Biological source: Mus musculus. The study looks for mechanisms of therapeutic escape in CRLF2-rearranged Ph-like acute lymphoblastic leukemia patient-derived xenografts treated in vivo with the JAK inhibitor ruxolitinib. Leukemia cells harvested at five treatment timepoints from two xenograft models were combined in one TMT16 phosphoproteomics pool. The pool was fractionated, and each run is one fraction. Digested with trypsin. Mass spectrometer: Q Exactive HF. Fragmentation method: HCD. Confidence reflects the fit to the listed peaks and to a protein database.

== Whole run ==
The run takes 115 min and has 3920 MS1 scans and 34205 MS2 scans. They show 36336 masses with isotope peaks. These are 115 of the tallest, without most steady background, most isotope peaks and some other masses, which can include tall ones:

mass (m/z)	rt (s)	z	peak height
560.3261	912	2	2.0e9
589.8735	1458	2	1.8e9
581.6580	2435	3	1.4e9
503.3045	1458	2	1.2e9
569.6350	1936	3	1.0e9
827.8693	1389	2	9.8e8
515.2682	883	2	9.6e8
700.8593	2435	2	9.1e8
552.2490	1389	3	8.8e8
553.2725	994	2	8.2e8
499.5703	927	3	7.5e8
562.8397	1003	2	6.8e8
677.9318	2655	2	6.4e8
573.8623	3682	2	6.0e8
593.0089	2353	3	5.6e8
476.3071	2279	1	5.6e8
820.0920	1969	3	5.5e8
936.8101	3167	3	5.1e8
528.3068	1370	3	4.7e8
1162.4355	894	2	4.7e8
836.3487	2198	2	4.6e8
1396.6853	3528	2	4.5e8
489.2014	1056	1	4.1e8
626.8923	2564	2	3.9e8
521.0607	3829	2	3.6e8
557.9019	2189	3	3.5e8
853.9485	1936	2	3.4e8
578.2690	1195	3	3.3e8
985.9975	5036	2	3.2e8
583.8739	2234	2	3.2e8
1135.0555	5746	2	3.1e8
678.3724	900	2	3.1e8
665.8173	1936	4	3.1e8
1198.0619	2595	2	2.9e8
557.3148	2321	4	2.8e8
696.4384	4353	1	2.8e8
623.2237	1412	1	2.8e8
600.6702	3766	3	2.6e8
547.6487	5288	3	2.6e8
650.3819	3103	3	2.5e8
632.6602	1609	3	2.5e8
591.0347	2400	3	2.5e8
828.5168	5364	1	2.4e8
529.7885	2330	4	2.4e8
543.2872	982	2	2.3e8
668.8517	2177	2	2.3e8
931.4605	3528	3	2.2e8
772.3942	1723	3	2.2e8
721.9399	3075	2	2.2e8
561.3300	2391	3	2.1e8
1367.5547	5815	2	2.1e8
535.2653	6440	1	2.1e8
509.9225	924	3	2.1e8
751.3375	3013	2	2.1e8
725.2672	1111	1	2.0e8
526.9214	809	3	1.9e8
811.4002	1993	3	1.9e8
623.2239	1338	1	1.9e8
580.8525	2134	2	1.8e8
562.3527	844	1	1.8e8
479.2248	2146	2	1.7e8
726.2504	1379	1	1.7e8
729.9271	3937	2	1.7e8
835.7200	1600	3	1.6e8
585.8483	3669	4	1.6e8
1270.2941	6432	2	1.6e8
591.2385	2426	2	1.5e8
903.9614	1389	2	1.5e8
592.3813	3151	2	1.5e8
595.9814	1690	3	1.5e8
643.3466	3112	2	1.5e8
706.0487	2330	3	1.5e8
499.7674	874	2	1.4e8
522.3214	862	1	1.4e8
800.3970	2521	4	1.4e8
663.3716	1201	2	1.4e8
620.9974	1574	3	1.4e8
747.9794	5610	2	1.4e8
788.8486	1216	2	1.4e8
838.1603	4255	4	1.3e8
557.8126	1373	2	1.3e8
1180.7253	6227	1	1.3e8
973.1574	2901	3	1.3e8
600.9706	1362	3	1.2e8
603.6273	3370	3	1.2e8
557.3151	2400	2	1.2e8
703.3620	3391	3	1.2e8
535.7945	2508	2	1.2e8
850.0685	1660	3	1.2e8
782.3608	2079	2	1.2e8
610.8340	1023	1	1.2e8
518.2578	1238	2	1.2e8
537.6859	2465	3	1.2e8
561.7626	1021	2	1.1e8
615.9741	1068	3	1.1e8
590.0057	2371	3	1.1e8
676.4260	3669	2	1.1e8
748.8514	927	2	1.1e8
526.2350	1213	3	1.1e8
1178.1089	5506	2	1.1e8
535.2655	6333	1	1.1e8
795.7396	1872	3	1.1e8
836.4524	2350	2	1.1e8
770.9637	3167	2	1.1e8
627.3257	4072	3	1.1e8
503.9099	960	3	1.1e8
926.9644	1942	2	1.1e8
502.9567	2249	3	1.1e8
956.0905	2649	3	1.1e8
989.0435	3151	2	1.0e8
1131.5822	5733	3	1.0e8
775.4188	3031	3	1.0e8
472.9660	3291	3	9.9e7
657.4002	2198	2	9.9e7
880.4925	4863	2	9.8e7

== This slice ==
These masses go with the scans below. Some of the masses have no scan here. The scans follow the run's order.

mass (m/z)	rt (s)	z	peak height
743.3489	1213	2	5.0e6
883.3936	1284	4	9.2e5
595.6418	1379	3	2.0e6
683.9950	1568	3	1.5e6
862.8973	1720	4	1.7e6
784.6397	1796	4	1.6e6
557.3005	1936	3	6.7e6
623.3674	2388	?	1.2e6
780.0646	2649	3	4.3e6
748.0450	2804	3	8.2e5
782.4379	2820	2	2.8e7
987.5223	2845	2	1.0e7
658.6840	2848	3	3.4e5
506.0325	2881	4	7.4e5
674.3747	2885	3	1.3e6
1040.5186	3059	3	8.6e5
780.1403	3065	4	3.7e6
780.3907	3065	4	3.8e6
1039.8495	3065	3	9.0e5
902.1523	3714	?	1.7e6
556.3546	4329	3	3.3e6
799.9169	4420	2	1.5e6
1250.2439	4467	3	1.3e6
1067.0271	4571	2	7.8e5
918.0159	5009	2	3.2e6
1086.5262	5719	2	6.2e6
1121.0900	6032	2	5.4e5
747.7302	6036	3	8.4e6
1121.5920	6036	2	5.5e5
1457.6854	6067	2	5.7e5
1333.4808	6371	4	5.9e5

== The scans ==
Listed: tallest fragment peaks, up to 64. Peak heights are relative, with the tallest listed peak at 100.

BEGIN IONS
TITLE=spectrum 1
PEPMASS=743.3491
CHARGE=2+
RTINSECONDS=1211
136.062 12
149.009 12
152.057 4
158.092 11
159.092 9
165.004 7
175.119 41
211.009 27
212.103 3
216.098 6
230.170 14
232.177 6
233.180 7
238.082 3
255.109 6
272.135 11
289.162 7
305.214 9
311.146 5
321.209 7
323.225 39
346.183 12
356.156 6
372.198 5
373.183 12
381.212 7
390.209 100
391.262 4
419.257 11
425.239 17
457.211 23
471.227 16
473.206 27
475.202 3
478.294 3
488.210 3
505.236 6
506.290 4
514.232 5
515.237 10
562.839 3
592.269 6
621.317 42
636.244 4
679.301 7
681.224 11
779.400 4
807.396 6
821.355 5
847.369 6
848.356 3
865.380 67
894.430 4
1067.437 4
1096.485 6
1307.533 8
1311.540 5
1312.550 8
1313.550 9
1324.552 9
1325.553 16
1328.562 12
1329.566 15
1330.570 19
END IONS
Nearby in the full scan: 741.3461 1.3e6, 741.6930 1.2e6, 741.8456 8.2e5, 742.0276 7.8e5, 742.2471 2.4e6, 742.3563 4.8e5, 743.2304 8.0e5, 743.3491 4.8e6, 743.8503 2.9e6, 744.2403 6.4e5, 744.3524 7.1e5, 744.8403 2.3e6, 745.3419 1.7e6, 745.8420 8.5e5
Peak identities: 390.21 is y3, 865.38 is y7, 621.32 is b3, 175.12 is y1, 373.18 is y3-NH3, 419.26 is b1, 158.09 is y1-NH3, 272.14 is y2-NH3, 159.09 is W immonium, 305.21 is whole tag, 679.30 is y6, 289.16 is y2, 847.37 is y7-H2O, 1096.49 is b7, 807.40 is b4, 505.24 is y4, 592.27 is y5, 216.10 is int TN, 372.20 is y3-H2O, 894.43 is b5, 391.26 is a1, 1067.44 is y9, 779.40 is a4, 506.29 is b2, 478.29 is a2, 488.21 is y4-NH3, 848.36 is y7-NH3
Peptide call: [TMTpro]-NSDWSSDTNR, probability 99%

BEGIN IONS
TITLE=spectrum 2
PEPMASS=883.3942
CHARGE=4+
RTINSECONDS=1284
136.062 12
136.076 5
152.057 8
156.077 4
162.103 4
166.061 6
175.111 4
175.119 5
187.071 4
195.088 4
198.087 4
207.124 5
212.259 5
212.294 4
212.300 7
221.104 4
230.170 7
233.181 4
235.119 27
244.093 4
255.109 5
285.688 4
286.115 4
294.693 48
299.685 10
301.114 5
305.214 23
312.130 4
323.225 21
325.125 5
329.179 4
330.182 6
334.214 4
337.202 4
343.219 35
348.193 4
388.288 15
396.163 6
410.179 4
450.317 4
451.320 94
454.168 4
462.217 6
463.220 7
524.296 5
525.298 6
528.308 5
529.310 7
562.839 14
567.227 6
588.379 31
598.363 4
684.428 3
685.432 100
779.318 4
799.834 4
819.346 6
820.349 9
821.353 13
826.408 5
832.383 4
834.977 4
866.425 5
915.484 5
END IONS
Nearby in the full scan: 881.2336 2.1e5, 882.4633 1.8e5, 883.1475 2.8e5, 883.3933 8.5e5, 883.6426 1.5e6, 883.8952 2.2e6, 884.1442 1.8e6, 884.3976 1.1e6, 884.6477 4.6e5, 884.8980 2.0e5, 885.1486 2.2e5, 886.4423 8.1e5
Peak identities: 685.43 is y3, 451.32 is y1, 294.69 is y2²⁺, 343.22 is y3²⁺, 588.38 is y2, 235.12 is int PH, 305.21 is whole tag, 136.08 is Y immonium, 207.12 is int PH-CO, 915.48 is y5, 301.11 is int GDQ, 187.07 is int GE, 195.09 is int HG, 244.09 is int EN
Peptide call: [TMTpro]-TENAGDQHGGGGGGGS[Phospho]GAAGGGGGENYDDPHK[TMTpro] with an M+2 precursor, probability 35%; alternatively [TMTpro]-T[Phospho]ENAGDQHGGGGGGGSGAAGGGGGENYDDPHK[TMTpro] with an M+2 precursor, probability 20%; alternatively other, probability 45%
Same sequence; the site is what is uncertain.

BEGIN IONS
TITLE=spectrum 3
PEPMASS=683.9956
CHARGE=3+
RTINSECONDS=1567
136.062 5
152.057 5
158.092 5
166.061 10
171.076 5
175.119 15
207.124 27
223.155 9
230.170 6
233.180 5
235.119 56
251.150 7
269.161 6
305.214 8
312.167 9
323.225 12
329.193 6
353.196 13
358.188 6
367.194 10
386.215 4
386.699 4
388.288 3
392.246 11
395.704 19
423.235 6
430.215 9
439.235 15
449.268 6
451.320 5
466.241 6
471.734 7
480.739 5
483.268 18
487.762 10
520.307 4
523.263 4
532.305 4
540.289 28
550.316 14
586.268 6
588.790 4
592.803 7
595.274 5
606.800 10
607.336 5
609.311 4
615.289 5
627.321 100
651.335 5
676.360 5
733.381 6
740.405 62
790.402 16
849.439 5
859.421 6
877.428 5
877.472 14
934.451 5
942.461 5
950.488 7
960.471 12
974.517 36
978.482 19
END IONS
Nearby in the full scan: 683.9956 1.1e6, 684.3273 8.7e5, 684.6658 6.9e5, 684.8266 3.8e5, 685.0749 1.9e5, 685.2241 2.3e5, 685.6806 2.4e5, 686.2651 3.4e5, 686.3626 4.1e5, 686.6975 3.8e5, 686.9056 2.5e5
Peak identities: 627.32 is y7, 740.41 is y8, 235.12 is int PH, 974.52 is y10, 540.29 is y6, 207.12 is int PH-CO, 978.48 is b9-H3PO4, 483.27 is y5, 790.40 is b7-H3PO4, 175.12 is y1, 439.24 is y9²⁺, 877.47 is y9, 550.32 is b3, 392.25 is b1, 606.80 is b11-H3PO4²⁺, 487.76 is y10²⁺, 223.16 is int HI-CO, 312.17 is y3-NH3, 305.21 is whole tag, 251.15 is int HI, 449.27 is b2, 466.24 is y5-NH3, 733.38 is b6-H3PO4, 329.19 is y3, 877.43 is b8-H3PO4, 676.36 is b5-H3PO4, 158.09 is y1-NH3, 607.34 is b4, 651.34 is p-H3PO4³⁺, 523.26 is y6-NH3, 532.31 is b3-H2O, 386.22 is y4, 609.31 is y7-H2O
Peptide call: [TMTpro]-SGTGS[Phospho]GGSTPHISGPGPGR, probability 98%

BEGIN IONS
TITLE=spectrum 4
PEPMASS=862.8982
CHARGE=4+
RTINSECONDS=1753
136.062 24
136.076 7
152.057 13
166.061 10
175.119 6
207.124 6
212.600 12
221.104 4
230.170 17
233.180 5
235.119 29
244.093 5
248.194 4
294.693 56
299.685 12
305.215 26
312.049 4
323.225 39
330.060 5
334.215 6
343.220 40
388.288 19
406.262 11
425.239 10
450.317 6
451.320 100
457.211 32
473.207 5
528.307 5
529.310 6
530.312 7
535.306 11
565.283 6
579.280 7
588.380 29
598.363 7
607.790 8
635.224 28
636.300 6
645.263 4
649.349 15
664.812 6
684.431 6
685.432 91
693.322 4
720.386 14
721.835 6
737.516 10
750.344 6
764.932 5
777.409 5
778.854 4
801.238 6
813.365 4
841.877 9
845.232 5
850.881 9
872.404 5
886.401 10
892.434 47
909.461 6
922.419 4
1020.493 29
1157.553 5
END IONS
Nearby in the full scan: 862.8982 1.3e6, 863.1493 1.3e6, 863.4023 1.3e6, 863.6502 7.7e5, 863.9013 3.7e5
Peak identities: 451.32 is y1, 685.43 is y3, 294.69 is y2²⁺, 892.43 is b6, 343.22 is y3²⁺, 588.38 is y2, 235.12 is int PH, 1020.49 is b7, 305.22 is whole tag, 649.35 is b3, 720.39 is b4, 535.31 is b2, 406.26 is b1, 886.40 is b18²⁺, 850.88 is b17²⁺, 841.88 is b17-H2O²⁺, 607.79 is b9²⁺, 579.28 is b8²⁺, 136.08 is Y immonium, 636.30 is b10²⁺, 750.34 is b14²⁺, 664.81 is b11²⁺, 207.12 is int PH-CO, 721.84 is b13²⁺, 777.41 is b5, 244.09 is int EN, 1157.55 is b8, 693.32 is b12²⁺, 778.85 is b15²⁺, 813.37 is b16-H2O²⁺
Peptide call: [TMTpro]-TENAGDQHGGGGGGGSGAAGGGGGENYDDPHK[TMTpro], probability 99%

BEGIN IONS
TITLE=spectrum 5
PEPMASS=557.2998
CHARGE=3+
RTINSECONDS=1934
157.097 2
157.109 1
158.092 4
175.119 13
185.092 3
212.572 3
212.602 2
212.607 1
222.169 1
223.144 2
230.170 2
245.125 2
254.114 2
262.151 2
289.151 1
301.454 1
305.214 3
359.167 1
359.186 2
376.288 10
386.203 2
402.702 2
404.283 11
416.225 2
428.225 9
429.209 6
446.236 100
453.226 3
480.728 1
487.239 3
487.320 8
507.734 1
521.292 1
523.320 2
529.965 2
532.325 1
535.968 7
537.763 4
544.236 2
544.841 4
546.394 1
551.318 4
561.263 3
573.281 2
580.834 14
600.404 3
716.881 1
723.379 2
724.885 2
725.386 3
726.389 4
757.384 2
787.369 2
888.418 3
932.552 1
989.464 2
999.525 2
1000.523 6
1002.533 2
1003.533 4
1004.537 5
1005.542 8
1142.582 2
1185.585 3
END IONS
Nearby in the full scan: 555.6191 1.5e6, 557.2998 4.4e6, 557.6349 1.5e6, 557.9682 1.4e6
Peak identities: 446.24 is y4, 175.12 is y1, 404.28 is b1, 376.29 is a1, 428.23 is y4-H2O, 487.32 is b2-CH4SO, 535.97 is p-CH4SO³⁺, 429.21 is y4-NH3, 551.32 is b2, 158.09 is y1-NH3, 305.21 is whole tag, 600.40 is b3-CH4SO, 185.09 is int PS, 561.26 is y5, 453.23 is y8²⁺, 888.42 is y8-NH3, 402.70 is y7²⁺, 989.46 is y9-NH3, 262.15 is y2, 523.32 is a2, 245.13 is y2-NH3, 787.37 is y7-NH3, 544.24 is y5-NH3, 157.10 is int PS-CO, 359.19 is y6²⁺, 157.11 is y1-H2O, 359.17 is int SRD
Peptide call: [TMTpro]-VM[Oxidation]ITTSRDPSSR, probability 99%

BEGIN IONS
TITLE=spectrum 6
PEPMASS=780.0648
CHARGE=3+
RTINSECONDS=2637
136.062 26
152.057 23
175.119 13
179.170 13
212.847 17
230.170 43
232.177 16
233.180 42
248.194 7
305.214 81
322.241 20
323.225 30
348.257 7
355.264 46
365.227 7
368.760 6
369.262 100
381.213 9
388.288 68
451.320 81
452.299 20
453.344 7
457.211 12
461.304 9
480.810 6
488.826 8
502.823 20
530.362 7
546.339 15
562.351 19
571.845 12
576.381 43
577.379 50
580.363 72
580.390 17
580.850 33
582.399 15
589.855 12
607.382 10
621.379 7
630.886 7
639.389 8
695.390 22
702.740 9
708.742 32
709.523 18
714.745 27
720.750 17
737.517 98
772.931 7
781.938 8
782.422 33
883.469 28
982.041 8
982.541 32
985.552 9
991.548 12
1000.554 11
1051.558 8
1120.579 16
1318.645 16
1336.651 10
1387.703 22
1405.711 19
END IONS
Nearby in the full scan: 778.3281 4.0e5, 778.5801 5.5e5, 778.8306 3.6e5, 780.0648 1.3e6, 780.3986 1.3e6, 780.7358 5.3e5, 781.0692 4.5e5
Peak identities: 369.26 is b1²⁺, 737.52 is b1, 305.21 is whole tag, 451.32 is y1, 580.36 is y2, 782.42 is y4, 982.54 is y6, 883.47 is y5, 695.39 is y3, 502.82 is b4-H3PO4²⁺, 452.30 is b3-H3PO4²⁺, 562.35 is y2-H2O, 709.52 is a1, 546.34 is b5-H3PO4²⁺, 1051.56 is y7-H3PO4
Peptide call: [TMTpro]-K[TMTpro]PS[Phospho]TSS[Phospho]VTSDEK[TMTpro], probability 45%; alternatively [TMTpro]-K[TMTpro]PST[Phospho]SS[Phospho]VTSDEK[TMTpro], probability 25%; alternatively [TMTpro]-K[TMTpro]PS[Phospho]TSSVT[Phospho]SDEK[TMTpro], probability 15%; alternatively [TMTpro]-K[TMTpro]PST[Phospho]SSVT[Phospho]SDEK[TMTpro], probability 10%
Same sequence; the site is what is uncertain.

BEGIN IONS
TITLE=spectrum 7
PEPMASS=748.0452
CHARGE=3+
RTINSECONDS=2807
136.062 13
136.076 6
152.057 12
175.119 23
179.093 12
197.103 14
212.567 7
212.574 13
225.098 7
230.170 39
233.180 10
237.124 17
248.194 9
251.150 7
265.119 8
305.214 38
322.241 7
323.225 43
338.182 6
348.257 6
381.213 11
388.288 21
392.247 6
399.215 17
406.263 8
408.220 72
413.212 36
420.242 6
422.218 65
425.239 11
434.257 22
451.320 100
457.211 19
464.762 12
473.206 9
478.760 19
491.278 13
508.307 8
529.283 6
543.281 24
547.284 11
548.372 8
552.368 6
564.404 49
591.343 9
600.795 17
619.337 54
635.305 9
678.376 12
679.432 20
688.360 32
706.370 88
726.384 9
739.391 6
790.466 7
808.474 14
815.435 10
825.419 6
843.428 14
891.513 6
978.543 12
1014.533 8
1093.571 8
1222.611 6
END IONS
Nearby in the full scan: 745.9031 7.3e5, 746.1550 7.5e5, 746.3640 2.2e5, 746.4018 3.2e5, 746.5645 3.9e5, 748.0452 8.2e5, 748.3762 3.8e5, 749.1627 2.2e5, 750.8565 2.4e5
Peak identities: 451.32 is y1, 706.37 is b4, 422.22 is b5²⁺, 619.34 is b3, 564.40 is y2, 305.21 is whole tag, 413.21 is b5-H2O²⁺, 688.36 is b4-H2O, 543.28 is b7²⁺, 434.26 is b1, 679.43 is y3, 478.76 is b6²⁺, 600.80 is b8²⁺, 843.43 is b5, 197.10 is int SH-CO, 808.47 is y4, 491.28 is b2, 678.38 is a4, 978.54 is y6-CH4SO, 815.44 is a5, 591.34 is a3, 635.31 is b9-H2O²⁺, 406.26 is a1, 1093.57 is y7-CH4SO, 790.47 is y4-H2O, 225.10 is int SH, 251.15 is int HL, 1222.61 is y8-CH4SO, 891.51 is y5-CH4SO, 825.42 is b5-H2O, 338.18 is int SHL
Peptide call: [TMTpro]-EGQSHLEDSM[Oxidation]EDLK[TMTpro], probability 99%

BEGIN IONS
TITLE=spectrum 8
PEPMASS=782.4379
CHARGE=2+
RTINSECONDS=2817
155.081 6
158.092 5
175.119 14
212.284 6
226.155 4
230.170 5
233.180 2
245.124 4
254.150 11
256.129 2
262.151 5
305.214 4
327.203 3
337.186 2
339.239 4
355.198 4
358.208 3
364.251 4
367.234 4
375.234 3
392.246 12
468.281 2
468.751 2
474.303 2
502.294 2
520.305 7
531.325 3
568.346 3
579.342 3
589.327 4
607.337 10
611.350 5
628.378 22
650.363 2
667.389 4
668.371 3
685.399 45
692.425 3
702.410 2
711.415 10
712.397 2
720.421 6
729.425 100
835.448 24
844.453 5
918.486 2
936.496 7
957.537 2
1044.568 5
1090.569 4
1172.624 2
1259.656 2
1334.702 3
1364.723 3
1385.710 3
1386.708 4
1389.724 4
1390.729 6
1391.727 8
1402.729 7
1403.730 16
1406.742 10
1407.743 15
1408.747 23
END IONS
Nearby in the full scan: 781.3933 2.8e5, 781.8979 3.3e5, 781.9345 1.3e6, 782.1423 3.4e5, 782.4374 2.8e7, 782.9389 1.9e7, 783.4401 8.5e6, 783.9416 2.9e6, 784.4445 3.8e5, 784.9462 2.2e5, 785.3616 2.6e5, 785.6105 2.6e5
Peak identities: 729.43 is y7, 835.45 is b5, 628.38 is y6, 175.12 is y1, 392.25 is b1, 254.15 is int PGV, 607.34 is b3, 711.42 is y7-H2O, 520.31 is b2, 936.50 is b6, 155.08 is int PG, 720.42 is b4, 262.15 is y2, 158.09 is y1-NH3, 1044.57 is y10, 611.35 is y6-NH3, 844.45 is y8, 364.25 is a1, 245.12 is y2-NH3, 589.33 is b3-H2O, 1090.57 is b8, 367.23 is int PGVI, 305.21 is whole tag, 355.20 is int TPGV, 358.21 is y3-NH3, 531.33 is y5, 375.23 is y3, 692.43 is a4, 579.34 is a3, 918.49 is b6-H2O, 474.30 is y4, 702.41 is b4-H2O, 256.13 is int TPG, 712.40 is y7-NH3, 502.29 is b2-H2O, 957.54 is y9, 1172.62 is y11
Peptide call: [TMTpro]-SQSIDTPGVISR, probability 99%

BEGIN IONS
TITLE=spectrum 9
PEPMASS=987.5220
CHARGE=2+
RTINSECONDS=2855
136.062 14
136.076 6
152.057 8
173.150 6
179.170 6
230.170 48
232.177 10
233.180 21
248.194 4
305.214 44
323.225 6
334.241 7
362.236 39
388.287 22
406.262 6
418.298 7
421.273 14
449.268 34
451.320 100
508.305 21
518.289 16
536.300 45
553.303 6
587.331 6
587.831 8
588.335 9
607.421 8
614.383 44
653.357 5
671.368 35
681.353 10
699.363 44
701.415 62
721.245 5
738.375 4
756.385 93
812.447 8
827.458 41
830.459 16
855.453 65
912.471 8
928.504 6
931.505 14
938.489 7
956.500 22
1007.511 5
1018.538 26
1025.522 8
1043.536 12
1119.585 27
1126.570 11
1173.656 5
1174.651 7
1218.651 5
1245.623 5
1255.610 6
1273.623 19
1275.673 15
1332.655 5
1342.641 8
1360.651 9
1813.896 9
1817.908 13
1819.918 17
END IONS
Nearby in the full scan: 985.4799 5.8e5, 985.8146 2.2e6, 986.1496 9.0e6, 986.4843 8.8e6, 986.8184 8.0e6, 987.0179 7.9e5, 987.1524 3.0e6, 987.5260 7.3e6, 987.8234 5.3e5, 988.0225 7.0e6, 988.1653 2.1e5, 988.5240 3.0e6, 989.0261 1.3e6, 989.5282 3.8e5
Peak identities: 451.32 is y1, 756.39 is b5, 855.45 is b6, 701.42 is y3, 536.30 is b3, 699.36 is b4, 614.38 is y2, 305.21 is whole tag, 827.46 is a6, 362.24 is b1, 671.37 is a4, 449.27 is b2, 1119.59 is y7, 1018.54 is y6, 956.50 is b7, 508.31 is a3, 1273.62 is b10, 518.29 is b3-H2O, 830.46 is y4, 1275.67 is y9, 931.51 is y5, 421.27 is a2, 1043.54 is b8, 1126.57 is b9-H2O, 681.35 is b4-H2O, 1360.65 is b11, 1025.52 is b8-H2O, 1342.64 is b11-H2O, 812.45 is y4-H2O, 938.49 is b7-H2O, 334.24 is a1, 928.50 is a7, 1255.61 is b10-H2O, 136.08 is Y immonium, 1245.62 is a10, 1218.65 is y8, 1332.66 is a11, 738.38 is b5-H2O
Peptide call: [TMTpro]-GSSYGVTSTESYK[TMTpro], probability 99%

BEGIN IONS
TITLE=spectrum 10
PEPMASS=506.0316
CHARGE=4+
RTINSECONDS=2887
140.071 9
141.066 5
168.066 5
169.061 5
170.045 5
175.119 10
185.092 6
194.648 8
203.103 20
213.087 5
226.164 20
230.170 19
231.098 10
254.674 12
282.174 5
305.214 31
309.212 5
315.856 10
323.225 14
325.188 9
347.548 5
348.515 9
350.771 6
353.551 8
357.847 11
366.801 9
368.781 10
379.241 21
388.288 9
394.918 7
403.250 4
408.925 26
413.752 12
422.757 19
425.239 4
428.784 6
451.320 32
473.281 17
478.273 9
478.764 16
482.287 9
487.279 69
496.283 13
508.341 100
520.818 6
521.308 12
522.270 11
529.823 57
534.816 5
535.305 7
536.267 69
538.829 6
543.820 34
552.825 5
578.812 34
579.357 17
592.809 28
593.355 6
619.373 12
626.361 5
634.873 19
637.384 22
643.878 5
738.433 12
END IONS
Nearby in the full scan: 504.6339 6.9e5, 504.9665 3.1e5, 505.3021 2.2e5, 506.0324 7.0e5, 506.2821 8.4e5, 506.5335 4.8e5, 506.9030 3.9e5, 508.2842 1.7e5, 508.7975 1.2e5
Peak identities: 508.34 is y2, 487.28 is b6-H3PO4²⁺, 536.27 is b6²⁺, 543.82 is b7-H3PO4²⁺, 451.32 is y1, 305.21 is whole tag, 592.81 is b7²⁺, 637.38 is y3, 379.24 is b4-H3PO4²⁺, 226.16 is y1²⁺, 203.10 is int TE-CO, 422.76 is b5-H3PO4²⁺, 738.43 is y4, 254.67 is y2²⁺, 619.37 is y3-H2O, 357.85 is b6³⁺, 231.10 is int TE, 593.36 is b8-H3PO4²⁺, 309.21 is b2²⁺, 213.09 is int TE-H2O, 643.88 is b9-H3PO4²⁺
Peptide call: [TMTpro]-RRAS[Phospho]SEIVTEGK[TMTpro], probability 90%; alternatively [TMTpro]-RRASS[Phospho]EIVTEGK[TMTpro], probability 5%
Same sequence; the site is what is uncertain.

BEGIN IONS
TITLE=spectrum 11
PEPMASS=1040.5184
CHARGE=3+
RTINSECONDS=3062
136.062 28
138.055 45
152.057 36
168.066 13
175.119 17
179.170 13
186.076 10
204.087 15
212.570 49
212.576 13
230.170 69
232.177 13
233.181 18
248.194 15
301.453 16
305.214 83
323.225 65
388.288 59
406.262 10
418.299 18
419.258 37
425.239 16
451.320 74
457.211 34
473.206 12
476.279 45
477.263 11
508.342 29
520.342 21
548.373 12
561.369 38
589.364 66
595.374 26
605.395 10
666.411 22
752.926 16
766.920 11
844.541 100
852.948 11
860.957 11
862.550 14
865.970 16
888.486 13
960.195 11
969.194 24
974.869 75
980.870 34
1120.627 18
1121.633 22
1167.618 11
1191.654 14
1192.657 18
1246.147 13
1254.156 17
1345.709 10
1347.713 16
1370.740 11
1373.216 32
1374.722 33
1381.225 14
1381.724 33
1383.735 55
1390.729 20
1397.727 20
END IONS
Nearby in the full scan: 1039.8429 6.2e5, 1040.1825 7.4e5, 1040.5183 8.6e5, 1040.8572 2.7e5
Peak identities: 305.21 is whole tag, 451.32 is y1, 589.36 is b3, 476.28 is b2, 561.37 is a3, 419.26 is b1, 508.34 is y2, 595.37 is y3, 1121.63 is y9 M+1, 666.41 is y4, 1120.63 is y9, 865.97 is y14²⁺, 752.93 is y12²⁺
Peptide call: [TMTpro]-NGLPGS[Phospho]RPGS[Phospho]PEREVPASAQASGK[TMTpro] with an M+2 precursor, probability 90%

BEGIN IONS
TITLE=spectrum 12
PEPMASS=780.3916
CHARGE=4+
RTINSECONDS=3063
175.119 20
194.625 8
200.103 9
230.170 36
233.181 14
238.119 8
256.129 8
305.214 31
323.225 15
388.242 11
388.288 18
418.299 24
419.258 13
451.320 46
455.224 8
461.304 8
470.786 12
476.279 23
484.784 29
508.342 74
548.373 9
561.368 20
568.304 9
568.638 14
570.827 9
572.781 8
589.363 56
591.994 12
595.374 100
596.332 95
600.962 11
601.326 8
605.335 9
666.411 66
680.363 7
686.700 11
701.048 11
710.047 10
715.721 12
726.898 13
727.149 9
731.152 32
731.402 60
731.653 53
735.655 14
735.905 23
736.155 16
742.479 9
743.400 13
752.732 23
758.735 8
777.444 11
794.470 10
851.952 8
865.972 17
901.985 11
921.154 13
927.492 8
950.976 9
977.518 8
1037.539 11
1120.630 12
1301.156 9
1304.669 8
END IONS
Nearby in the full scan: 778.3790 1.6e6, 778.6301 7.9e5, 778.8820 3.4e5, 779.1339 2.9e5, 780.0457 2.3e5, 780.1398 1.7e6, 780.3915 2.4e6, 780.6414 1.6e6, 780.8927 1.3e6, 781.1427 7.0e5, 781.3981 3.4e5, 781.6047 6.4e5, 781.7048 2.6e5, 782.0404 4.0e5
Peak identities: 595.37 is y3, 508.34 is y2, 666.41 is y4, 589.36 is b3, 451.32 is y1, 305.21 is whole tag, 484.78 is b7-H3PO4²⁺, 476.28 is b2, 561.37 is a3, 865.97 is y14²⁺, 419.26 is b1, 1120.63 is y9, 777.44 is y5-NH3, 794.47 is y5, 1301.16 is y23-H3PO4²⁺, 238.12 is int PAS-H2O, 977.52 is y17-H3PO4²⁺, 256.13 is int PAS, 455.22 is int PASAQ
Peptide call: [TMTpro]-NGLPGS[Phospho]RPGS[Phospho]PEREVPASAQASGK[TMTpro] with an M+1 precursor, probability 90%

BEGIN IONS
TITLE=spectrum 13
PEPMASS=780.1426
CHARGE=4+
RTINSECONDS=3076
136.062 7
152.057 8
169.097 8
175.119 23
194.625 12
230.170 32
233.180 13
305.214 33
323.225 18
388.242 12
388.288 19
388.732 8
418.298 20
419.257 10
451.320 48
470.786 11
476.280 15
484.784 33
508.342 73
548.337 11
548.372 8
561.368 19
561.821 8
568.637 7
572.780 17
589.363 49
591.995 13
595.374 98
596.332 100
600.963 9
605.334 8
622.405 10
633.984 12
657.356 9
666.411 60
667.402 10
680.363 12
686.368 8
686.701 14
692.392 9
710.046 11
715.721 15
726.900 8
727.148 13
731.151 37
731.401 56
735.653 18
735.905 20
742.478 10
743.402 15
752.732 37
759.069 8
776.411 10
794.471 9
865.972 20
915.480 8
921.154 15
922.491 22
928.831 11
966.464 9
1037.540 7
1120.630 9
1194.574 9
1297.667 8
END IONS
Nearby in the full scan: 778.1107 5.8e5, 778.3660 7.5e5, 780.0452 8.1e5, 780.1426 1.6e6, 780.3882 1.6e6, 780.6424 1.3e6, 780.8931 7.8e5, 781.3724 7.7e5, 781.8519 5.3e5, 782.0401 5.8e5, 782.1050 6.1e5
Peak identities: 595.37 is y3, 508.34 is y2, 666.41 is y4, 589.36 is b3, 451.32 is y1, 305.21 is whole tag, 484.78 is b7-H3PO4²⁺, 865.97 is y14²⁺, 561.37 is a3, 476.28 is b2, 419.26 is b1, 794.47 is y5, 1120.63 is y9, 561.82 is b9-H3PO4²⁺, 388.73 is y5-H2O²⁺
Peptide call: [TMTpro]-NGLPGS[Phospho]RPGS[Phospho]PEREVPASAQASGK[TMTpro], probability 98%

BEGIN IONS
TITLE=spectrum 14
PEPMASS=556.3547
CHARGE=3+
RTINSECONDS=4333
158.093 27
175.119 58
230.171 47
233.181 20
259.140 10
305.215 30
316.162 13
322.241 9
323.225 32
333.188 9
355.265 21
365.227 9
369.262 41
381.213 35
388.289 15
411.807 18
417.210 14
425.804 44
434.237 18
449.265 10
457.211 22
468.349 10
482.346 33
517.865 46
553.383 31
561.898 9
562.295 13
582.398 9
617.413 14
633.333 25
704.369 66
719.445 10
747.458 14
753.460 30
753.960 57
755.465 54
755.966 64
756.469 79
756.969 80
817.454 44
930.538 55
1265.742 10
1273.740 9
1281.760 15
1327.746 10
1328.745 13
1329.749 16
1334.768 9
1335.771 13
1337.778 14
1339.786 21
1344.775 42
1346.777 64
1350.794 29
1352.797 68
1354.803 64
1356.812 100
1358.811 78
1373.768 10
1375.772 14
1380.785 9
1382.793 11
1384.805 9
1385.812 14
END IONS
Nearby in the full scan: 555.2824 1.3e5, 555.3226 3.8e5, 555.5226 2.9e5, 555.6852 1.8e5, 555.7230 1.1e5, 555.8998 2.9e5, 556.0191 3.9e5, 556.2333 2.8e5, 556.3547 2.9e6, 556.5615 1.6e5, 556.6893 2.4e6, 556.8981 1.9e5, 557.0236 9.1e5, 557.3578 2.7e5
Peak identities: 704.37 is y7, 175.12 is y1, 930.54 is y9, 517.87 is b4²⁺, 817.45 is y8, 425.80 is b2²⁺, 369.26 is b1²⁺, 482.35 is b3²⁺, 553.38 is b5²⁺, 305.22 is whole tag, 158.09 is y1-NH3, 633.33 is y6, 434.24 is y4, 617.41 is b6²⁺, 417.21 is y4-NH3, 562.30 is y5, 316.16 is y3-NH3, 259.14 is y2-NH3, 333.19 is y3
Peptide call: [TMTpro]-K[TMTpro]LIAAQTGTR, probability 99%

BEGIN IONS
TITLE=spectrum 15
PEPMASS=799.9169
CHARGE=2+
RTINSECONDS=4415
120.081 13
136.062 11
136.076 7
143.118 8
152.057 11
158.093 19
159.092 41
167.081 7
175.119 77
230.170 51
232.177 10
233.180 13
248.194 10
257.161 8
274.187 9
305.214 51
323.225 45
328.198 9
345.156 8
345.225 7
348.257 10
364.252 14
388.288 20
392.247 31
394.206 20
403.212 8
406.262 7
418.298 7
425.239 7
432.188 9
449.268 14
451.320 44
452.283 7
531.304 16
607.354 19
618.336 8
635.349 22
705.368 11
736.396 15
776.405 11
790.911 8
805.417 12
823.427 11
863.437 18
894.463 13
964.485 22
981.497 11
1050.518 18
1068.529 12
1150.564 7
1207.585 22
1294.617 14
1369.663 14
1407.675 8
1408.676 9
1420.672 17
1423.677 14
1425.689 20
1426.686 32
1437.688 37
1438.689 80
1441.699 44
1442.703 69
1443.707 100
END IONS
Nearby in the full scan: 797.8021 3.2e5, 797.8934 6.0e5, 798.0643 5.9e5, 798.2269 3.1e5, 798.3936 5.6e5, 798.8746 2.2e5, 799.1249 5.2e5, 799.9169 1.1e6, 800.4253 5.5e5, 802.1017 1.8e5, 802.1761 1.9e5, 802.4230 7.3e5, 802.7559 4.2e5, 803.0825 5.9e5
Peak identities: 175.12 is y1, 305.21 is whole tag, 159.09 is W immonium, 392.25 is b1, 635.35 is b3, 964.49 is y9, 1207.59 is y11, 607.35 is a3, 158.09 is y1-NH3, 863.44 is y8, 1050.52 is b8-H2O, 531.30 is y4, 736.40 is b4, 449.27 is b2, 364.25 is a1, 894.46 is b6, 1068.53 is b8, 805.42 is b5-H2O, 776.41 is y7, 823.43 is b5, 981.50 is b7, 705.37 is y6, 328.20 is y3-NH3, 432.19 is int GWTS, 274.19 is y2, 345.16 is int GWT, 257.16 is y2-NH3, 790.91 is p-H2O²⁺, 618.34 is y5, 1150.56 is y10, 345.23 is y3
Peptide call: [TMTpro]-SGWTSASSWAVR, probability 99%

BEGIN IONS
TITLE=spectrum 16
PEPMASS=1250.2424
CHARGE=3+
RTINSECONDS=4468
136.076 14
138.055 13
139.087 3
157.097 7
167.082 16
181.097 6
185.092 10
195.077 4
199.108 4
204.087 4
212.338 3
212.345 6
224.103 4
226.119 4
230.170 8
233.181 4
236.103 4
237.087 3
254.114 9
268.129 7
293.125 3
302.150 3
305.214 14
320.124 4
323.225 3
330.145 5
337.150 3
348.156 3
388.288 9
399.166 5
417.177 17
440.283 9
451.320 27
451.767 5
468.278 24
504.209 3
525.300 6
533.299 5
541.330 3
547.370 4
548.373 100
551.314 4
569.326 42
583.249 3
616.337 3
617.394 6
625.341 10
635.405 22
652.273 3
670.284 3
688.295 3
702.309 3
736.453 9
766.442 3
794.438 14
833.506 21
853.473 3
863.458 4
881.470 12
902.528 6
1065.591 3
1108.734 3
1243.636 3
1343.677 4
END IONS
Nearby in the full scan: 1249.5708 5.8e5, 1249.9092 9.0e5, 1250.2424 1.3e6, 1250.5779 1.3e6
Peak identities: 548.37 is y2, 569.33 is b2, 451.32 is y1, 468.28 is b1, 635.41 is y3, 833.51 is y5, 167.08 is int SP-H2O, 794.44 is b4, 305.21 is whole tag, 136.08 is Y immonium, 881.47 is b5, 625.34 is y9-H3PO4²⁺, 185.09 is int SP, 440.28 is a1, 736.45 is y4, 157.10 is int SP-CO, 181.10 is int TP-H2O, 617.39 is y3-H2O, 902.53 is y6-H3PO4, 330.15 is int PSY-H2O, 451.77 is y6-H3PO4²⁺, 533.30 is y7-H3PO4²⁺, 199.11 is int TP, 226.12 is int PQ, 551.31 is b2-H2O, 1343.68 is b9, 863.46 is b5-H2O, 541.33 is a2, 766.44 is a4, 348.16 is int PSY, 1065.59 is y7-H3PO4, 853.47 is a5
Peptide call: [TMTpro]-YTPQSPTYTPSS[Phospho]PSYSPSSPSYS[Phospho]PTSPK[TMTpro] with an M+2 precursor, probability 70%; alternatively [TMTpro]-YTPQSPTYTPS[Phospho]SPSYSPSSPSYS[Phospho]PTSPK[TMTpro] with an M+2 precursor, probability 20%
Same sequence; the site is what is uncertain.

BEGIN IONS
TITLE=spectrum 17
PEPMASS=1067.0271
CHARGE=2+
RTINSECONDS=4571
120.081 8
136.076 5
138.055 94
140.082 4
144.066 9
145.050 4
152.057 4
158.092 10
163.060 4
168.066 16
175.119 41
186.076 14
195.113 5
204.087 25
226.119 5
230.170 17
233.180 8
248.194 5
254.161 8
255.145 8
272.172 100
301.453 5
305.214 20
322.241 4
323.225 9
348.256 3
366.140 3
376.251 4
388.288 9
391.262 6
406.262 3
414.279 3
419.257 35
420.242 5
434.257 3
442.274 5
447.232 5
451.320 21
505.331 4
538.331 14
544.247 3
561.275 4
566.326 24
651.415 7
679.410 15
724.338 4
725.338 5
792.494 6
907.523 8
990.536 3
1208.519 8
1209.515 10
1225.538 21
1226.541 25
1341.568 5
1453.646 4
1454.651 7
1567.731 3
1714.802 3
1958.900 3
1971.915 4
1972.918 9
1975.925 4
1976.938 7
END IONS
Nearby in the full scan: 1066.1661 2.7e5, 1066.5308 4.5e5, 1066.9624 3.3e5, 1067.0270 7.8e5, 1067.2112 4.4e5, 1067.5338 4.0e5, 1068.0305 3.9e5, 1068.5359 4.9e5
Peak identities: 175.12 is y1, 419.26 is b1, 566.33 is b2, 305.21 is whole tag, 679.41 is b3, 538.33 is a2, 1209.52 is y10-H2O M+1, 158.09 is y1-NH3, 1208.52 is y10-H2O, 120.08 is F immonium, 907.52 is b5, 651.42 is a3, 391.26 is a1, 792.49 is b4, 447.23 is y4, 136.08 is Y immonium, 724.34 is y6, 561.28 is y5, 544.25 is y5-NH3, 1567.73 is y13
Peptide call: [TMTpro]-NFILDQ[Deamidated]C[Carbamidomethyl]NVYNSGQR, probability 50%; alternatively [TMTpro]-NFILDQC[Carbamidomethyl]N[Deamidated]VYNSGQR, probability 40%; alternatively [TMTpro]-NFILDQC[Carbamidomethyl]NVYNSGQR with an M+1 precursor, probability 10%

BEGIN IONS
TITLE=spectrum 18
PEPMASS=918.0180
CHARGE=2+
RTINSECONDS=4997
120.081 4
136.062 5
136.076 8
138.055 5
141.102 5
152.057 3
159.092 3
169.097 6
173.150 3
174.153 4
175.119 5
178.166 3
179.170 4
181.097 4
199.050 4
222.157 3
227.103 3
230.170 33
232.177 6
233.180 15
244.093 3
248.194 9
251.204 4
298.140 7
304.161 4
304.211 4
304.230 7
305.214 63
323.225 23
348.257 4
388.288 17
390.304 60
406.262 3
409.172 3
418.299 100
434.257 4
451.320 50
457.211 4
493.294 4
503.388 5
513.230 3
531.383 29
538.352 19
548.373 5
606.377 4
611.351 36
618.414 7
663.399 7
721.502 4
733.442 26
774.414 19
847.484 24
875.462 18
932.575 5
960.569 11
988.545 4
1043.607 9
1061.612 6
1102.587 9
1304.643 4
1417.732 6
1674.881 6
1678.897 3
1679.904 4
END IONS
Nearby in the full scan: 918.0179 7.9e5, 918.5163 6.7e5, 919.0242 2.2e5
Peak identities: 418.30 is b1, 305.21 is whole tag, 390.30 is a1, 451.32 is y1, 611.35 is y2, 531.38 is b2, 733.44 is b4, 847.48 is b5, 774.41 is y3, 875.46 is y4, 960.57 is b6, 1102.59 is y6, 1043.61 is b7-H2O, 136.08 is Y immonium, 618.41 is b3, 1061.61 is b7, 1417.73 is y9, 503.39 is a2, 932.58 is a6, 1304.64 is y8, 988.55 is y5
Peptide call: [TMTpro]-IISDNLTYC[Carbamidomethyl]K[TMTpro], probability 99%

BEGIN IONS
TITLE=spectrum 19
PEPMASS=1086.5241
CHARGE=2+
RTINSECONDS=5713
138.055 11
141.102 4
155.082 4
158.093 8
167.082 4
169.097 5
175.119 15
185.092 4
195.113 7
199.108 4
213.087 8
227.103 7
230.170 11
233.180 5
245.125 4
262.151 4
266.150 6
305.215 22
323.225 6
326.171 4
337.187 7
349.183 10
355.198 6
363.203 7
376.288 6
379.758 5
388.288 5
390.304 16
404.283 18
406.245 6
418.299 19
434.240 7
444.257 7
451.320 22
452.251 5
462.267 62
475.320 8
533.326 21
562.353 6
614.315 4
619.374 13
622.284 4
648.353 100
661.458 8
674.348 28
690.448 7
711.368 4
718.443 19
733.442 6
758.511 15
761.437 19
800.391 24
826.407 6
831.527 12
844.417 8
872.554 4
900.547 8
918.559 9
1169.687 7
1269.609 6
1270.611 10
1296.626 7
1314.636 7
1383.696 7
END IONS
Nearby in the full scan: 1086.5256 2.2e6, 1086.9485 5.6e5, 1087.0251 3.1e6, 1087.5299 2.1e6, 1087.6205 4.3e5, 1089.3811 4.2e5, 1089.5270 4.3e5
Peak identities: 648.35 is b3, 462.27 is y4, 674.35 is y6, 305.22 is whole tag, 533.33 is b2, 761.44 is b4, 418.30 is b1, 390.30 is a1, 175.12 is y1, 349.18 is y3, 213.09 is int PD, 844.42 is y8-H3PO4, 158.09 is y1-NH3, 444.26 is y4-H2O, 355.20 is int PGLS, 733.44 is a4, 245.13 is y2-NH3, 155.08 is int PG, 326.17 is int DIP, 185.09 is int PD-CO, 262.15 is y2
Peptide call: [TMTpro]-IDDIPGLSDTS[Phospho]PDLSSR, probability 85%; alternatively [TMTpro]-IDDIPGLSDT[Phospho]SPDLSSR, probability 10%
Same sequence; the site is what is uncertain.

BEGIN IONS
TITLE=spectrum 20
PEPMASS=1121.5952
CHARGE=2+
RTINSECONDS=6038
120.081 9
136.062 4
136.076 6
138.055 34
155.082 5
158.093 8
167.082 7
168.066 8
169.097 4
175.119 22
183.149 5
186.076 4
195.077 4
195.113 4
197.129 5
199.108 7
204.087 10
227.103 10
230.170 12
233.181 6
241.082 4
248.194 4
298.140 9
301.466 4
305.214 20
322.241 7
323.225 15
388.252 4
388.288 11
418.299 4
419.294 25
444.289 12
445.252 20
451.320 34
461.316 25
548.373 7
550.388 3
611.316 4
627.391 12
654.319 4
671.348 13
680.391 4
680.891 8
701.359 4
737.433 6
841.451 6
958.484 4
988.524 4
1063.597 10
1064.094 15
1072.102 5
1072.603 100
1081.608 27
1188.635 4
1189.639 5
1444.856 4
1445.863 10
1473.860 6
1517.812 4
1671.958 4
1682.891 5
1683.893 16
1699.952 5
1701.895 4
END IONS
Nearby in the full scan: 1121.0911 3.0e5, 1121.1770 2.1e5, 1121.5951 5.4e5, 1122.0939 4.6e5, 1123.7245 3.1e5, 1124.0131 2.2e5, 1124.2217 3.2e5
Peak identities: 1072.60 is p-H3PO4²⁺ M+1, 461.32 is b1, 175.12 is y1, 305.21 is whole tag, 445.25 is y5, 1683.89 is y17-H3PO4 M+1, 671.35 is y7, 627.39 is b3-H3PO4, 120.08 is F immonium, 298.14 is int PEA, 158.09 is y1-NH3, 680.89 is b10-H3PO4²⁺ M+1, 841.45 is y9, 1072.10 is p-H3PO4²⁺, 1682.89 is y17-H3PO4, 1189.64 is y12 M+1, 988.52 is y10, 680.39 is b10-H3PO4²⁺, 1188.64 is y12, 654.32 is y7-NH3
Peptide call: [TMTpro]-RPS[Phospho]SLQSLFGLPEAAGAR with an M+1 precursor, probability 75%; alternatively [TMTpro]-RPSS[Phospho]LQSLFGLPEAAGAR with an M+1 precursor, probability 20%
Same sequence; the site is what is uncertain.

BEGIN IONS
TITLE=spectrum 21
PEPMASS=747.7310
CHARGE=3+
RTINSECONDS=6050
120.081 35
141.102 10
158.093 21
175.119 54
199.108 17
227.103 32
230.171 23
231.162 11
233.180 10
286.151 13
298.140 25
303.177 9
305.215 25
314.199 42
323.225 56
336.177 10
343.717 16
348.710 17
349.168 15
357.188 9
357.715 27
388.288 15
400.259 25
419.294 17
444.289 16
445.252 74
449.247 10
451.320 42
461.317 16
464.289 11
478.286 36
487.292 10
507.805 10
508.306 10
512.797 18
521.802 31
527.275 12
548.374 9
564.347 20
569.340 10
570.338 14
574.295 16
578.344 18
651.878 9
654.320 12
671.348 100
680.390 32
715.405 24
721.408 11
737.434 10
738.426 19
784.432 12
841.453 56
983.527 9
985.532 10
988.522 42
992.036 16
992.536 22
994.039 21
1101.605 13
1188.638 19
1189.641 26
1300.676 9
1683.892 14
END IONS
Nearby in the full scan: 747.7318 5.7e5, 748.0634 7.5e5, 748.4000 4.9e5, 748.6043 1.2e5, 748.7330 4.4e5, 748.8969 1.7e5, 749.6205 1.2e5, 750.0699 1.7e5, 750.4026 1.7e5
Peak identities: 671.35 is y7, 445.25 is y5, 841.45 is y9, 175.12 is y1, 314.20 is b3-H3PO4²⁺, 988.52 is y10, 478.29 is b6-H3PO4²⁺, 120.08 is F immonium, 227.10 is int PE, 680.39 is b10-H3PO4²⁺, 521.80 is b7-H3PO4²⁺, 357.72 is b4-H3PO4²⁺, 1189.64 is y12 M+1, 298.14 is int PEA, 305.22 is whole tag, 158.09 is y1-NH3, 1188.64 is y12, 578.34 is b8-H3PO4²⁺, 199.11 is int PE-CO, 574.30 is y6, 461.32 is b1, 1101.61 is y11, 286.15 is y3-NH3, 654.32 is y7-NH3, 527.28 is b6²⁺, 784.43 is y8, 231.16 is b1²⁺, 336.18 is y7²⁺, 303.18 is y3, 651.88 is b9-H3PO4²⁺, 357.19 is y4-NH3
Peptide call: [TMTpro]-RPS[Phospho]SLQSLFGLPEAAGAR, probability 95%; alternatively [TMTpro]-RPSS[Phospho]LQSLFGLPEAAGAR, probability 5%
Same sequence; the site is what is uncertain.

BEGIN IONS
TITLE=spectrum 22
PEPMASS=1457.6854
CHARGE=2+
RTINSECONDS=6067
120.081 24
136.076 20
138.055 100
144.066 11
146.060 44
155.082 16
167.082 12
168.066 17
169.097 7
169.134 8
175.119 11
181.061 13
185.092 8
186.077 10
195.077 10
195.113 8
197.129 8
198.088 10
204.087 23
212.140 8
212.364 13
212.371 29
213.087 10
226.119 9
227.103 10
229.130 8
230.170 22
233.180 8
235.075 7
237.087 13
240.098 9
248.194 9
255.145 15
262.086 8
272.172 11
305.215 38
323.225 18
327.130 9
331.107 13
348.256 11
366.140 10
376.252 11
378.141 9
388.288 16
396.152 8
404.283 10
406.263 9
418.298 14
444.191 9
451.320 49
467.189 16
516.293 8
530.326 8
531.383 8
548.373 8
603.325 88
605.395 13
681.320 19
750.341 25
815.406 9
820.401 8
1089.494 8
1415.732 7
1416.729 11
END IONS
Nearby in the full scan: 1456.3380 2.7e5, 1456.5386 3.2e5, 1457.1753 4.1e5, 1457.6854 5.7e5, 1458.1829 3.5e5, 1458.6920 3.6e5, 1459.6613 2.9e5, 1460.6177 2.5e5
Peak identities: 603.33 is y5, 305.22 is whole tag, 750.34 is b4-H3PO4, 120.08 is F immonium, 681.32 is b3, 255.15 is y2-NH3, 1416.73 is y13 M+1, 175.12 is y1, 272.17 is y2, 406.26 is b1, 815.41 is y7, 516.29 is y4, 1089.49 is b7-H3PO4, 1415.73 is y13
Peptide call: [TMTpro]-TC[Carbamidomethyl]DS[Phospho]PQNPVDFISGPVPDSPFPR with an M+1 precursor, probability 90%

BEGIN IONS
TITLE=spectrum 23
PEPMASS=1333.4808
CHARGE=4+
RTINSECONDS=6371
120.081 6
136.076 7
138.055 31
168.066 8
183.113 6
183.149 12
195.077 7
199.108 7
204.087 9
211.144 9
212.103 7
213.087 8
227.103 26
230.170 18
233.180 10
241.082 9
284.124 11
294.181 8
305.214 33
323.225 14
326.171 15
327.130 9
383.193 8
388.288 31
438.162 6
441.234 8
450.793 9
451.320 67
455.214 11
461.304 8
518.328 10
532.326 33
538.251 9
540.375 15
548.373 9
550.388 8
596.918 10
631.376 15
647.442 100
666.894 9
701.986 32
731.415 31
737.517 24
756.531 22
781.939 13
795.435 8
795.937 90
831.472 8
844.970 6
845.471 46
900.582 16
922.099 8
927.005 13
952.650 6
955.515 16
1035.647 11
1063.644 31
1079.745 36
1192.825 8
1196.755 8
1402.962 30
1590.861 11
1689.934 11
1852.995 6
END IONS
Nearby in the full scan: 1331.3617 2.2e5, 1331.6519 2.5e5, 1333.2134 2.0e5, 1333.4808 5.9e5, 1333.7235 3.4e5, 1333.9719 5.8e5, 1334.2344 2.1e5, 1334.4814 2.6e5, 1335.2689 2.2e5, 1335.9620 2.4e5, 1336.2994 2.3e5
Peak identities: 647.44 is y3, 795.94 is b8²⁺, 451.32 is y1, 845.47 is b9²⁺, 1079.75 is y4, 305.21 is whole tag, 532.33 is b3²⁺, 701.99 is y7²⁺, 731.42 is b7²⁺, 1063.64 is b3, 1402.96 is y7, 227.10 is int PE, 737.52 is b1, 756.53 is int PIIK[TMTpro], 900.58 is b2, 955.52 is b11²⁺, 540.38 is y4²⁺, 326.17 is int PEV, 631.38 is b5²⁺, 927.01 is b10²⁺, 183.15 is int PL-CO, 284.12 is int GPE, 1035.65 is a3, 1590.86 is b8, 455.21 is int PEVE, 1689.93 is b9, 596.92 is y5²⁺, 450.79 is b2²⁺, 211.14 is int PL, 666.89 is b6²⁺, 1192.83 is y5, 550.39 is y2, 441.23 is int PLTE, 922.10 is y11²⁺, 383.19 is int GPEV, 199.11 is int PT, 136.08 is Y immonium, 1853.00 is b10, 952.65 is int PIIK[TMTpro]PV
Peptide call: [TMTpro]-K[TMTpro]YYPTAEEVYGPEVET[Phospho]IVQEEDTQPLTEPIIK[TMTpro]PVK[TMTpro] with an M+1 precursor, probability 50%; alternatively [TMTpro]-K[TMTpro]YYPTAEEVYGPEVETIVQEEDT[Phospho]QPLTEPIIK[TMTpro]PVK[TMTpro] with an M+1 precursor, probability 35%; alternatively other, probability 15%
Same sequence; the site is what is uncertain.

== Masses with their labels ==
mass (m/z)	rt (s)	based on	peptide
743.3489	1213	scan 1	[TMTpro]-NSDWSSDTNR
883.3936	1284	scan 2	[TMTpro]-TENAGDQHGGGGGGGS[Phospho]GAAGGGGGENYDDPHK[TMTpro] with an M+2 precursor (only a guess)
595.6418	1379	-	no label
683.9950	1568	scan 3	[TMTpro]-SGTGS[Phospho]GGSTPHISGPGPGR
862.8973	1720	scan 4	[TMTpro]-TENAGDQHGGGGGGGSGAAGGGGGENYDDPHK[TMTpro]
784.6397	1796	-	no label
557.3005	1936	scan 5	[TMTpro]-VM[Oxidation]ITTSRDPSSR
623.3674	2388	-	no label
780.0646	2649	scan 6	[TMTpro]-K[TMTpro]PS[Phospho]TSS[Phospho]VTSDEK[TMTpro] (site uncertain)
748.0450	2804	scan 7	[TMTpro]-EGQSHLEDSM[Oxidation]EDLK[TMTpro]
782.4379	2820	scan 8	[TMTpro]-SQSIDTPGVISR
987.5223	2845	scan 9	[TMTpro]-GSSYGVTSTESYK[TMTpro]
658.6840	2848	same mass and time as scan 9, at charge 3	[TMTpro]-GSSYGVTSTESYK[TMTpro]
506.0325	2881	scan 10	[TMTpro]-RRAS[Phospho]SEIVTEGK[TMTpro] (site uncertain)
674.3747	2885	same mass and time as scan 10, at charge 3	[TMTpro]-RRAS[Phospho]SEIVTEGK[TMTpro] (site uncertain)
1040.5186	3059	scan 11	[TMTpro]-NGLPGS[Phospho]RPGS[Phospho]PEREVPASAQASGK[TMTpro] with an M+2 precursor
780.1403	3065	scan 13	[TMTpro]-NGLPGS[Phospho]RPGS[Phospho]PEREVPASAQASGK[TMTpro]
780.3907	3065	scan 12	[TMTpro]-NGLPGS[Phospho]RPGS[Phospho]PEREVPASAQASGK[TMTpro] with an M+1 precursor
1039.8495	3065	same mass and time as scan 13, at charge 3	[TMTpro]-NGLPGS[Phospho]RPGS[Phospho]PEREVPASAQASGK[TMTpro]
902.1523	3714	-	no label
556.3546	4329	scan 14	[TMTpro]-K[TMTpro]LIAAQTGTR
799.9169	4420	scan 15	[TMTpro]-SGWTSASSWAVR
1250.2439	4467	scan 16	[TMTpro]-YTPQSPTYTPSS[Phospho]PSYSPSSPSYS[Phospho]PTSPK[TMTpro] with an M+2 precursor (site uncertain)
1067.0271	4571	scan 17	[TMTpro]-NFILDQ[Deamidated]C[Carbamidomethyl]NVYNSGQR (modification uncertain)
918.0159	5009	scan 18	[TMTpro]-IISDNLTYC[Carbamidomethyl]K[TMTpro]
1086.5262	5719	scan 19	[TMTpro]-IDDIPGLSDTS[Phospho]PDLSSR (site uncertain)
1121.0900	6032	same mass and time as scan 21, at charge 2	[TMTpro]-RPS[Phospho]SLQSLFGLPEAAGAR (site uncertain)
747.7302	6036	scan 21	[TMTpro]-RPS[Phospho]SLQSLFGLPEAAGAR (site uncertain)
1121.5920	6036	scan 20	[TMTpro]-RPS[Phospho]SLQSLFGLPEAAGAR with an M+1 precursor (site uncertain)
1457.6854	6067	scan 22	[TMTpro]-TC[Carbamidomethyl]DS[Phospho]PQNPVDFISGPVPDSPFPR with an M+1 precursor
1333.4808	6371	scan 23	[TMTpro]-K[TMTpro]YYPTAEEVYGPEVET[Phospho]IVQEEDTQPLTEPIIK[TMTpro]PVK[TMTpro] with an M+1 precursor (site uncertain)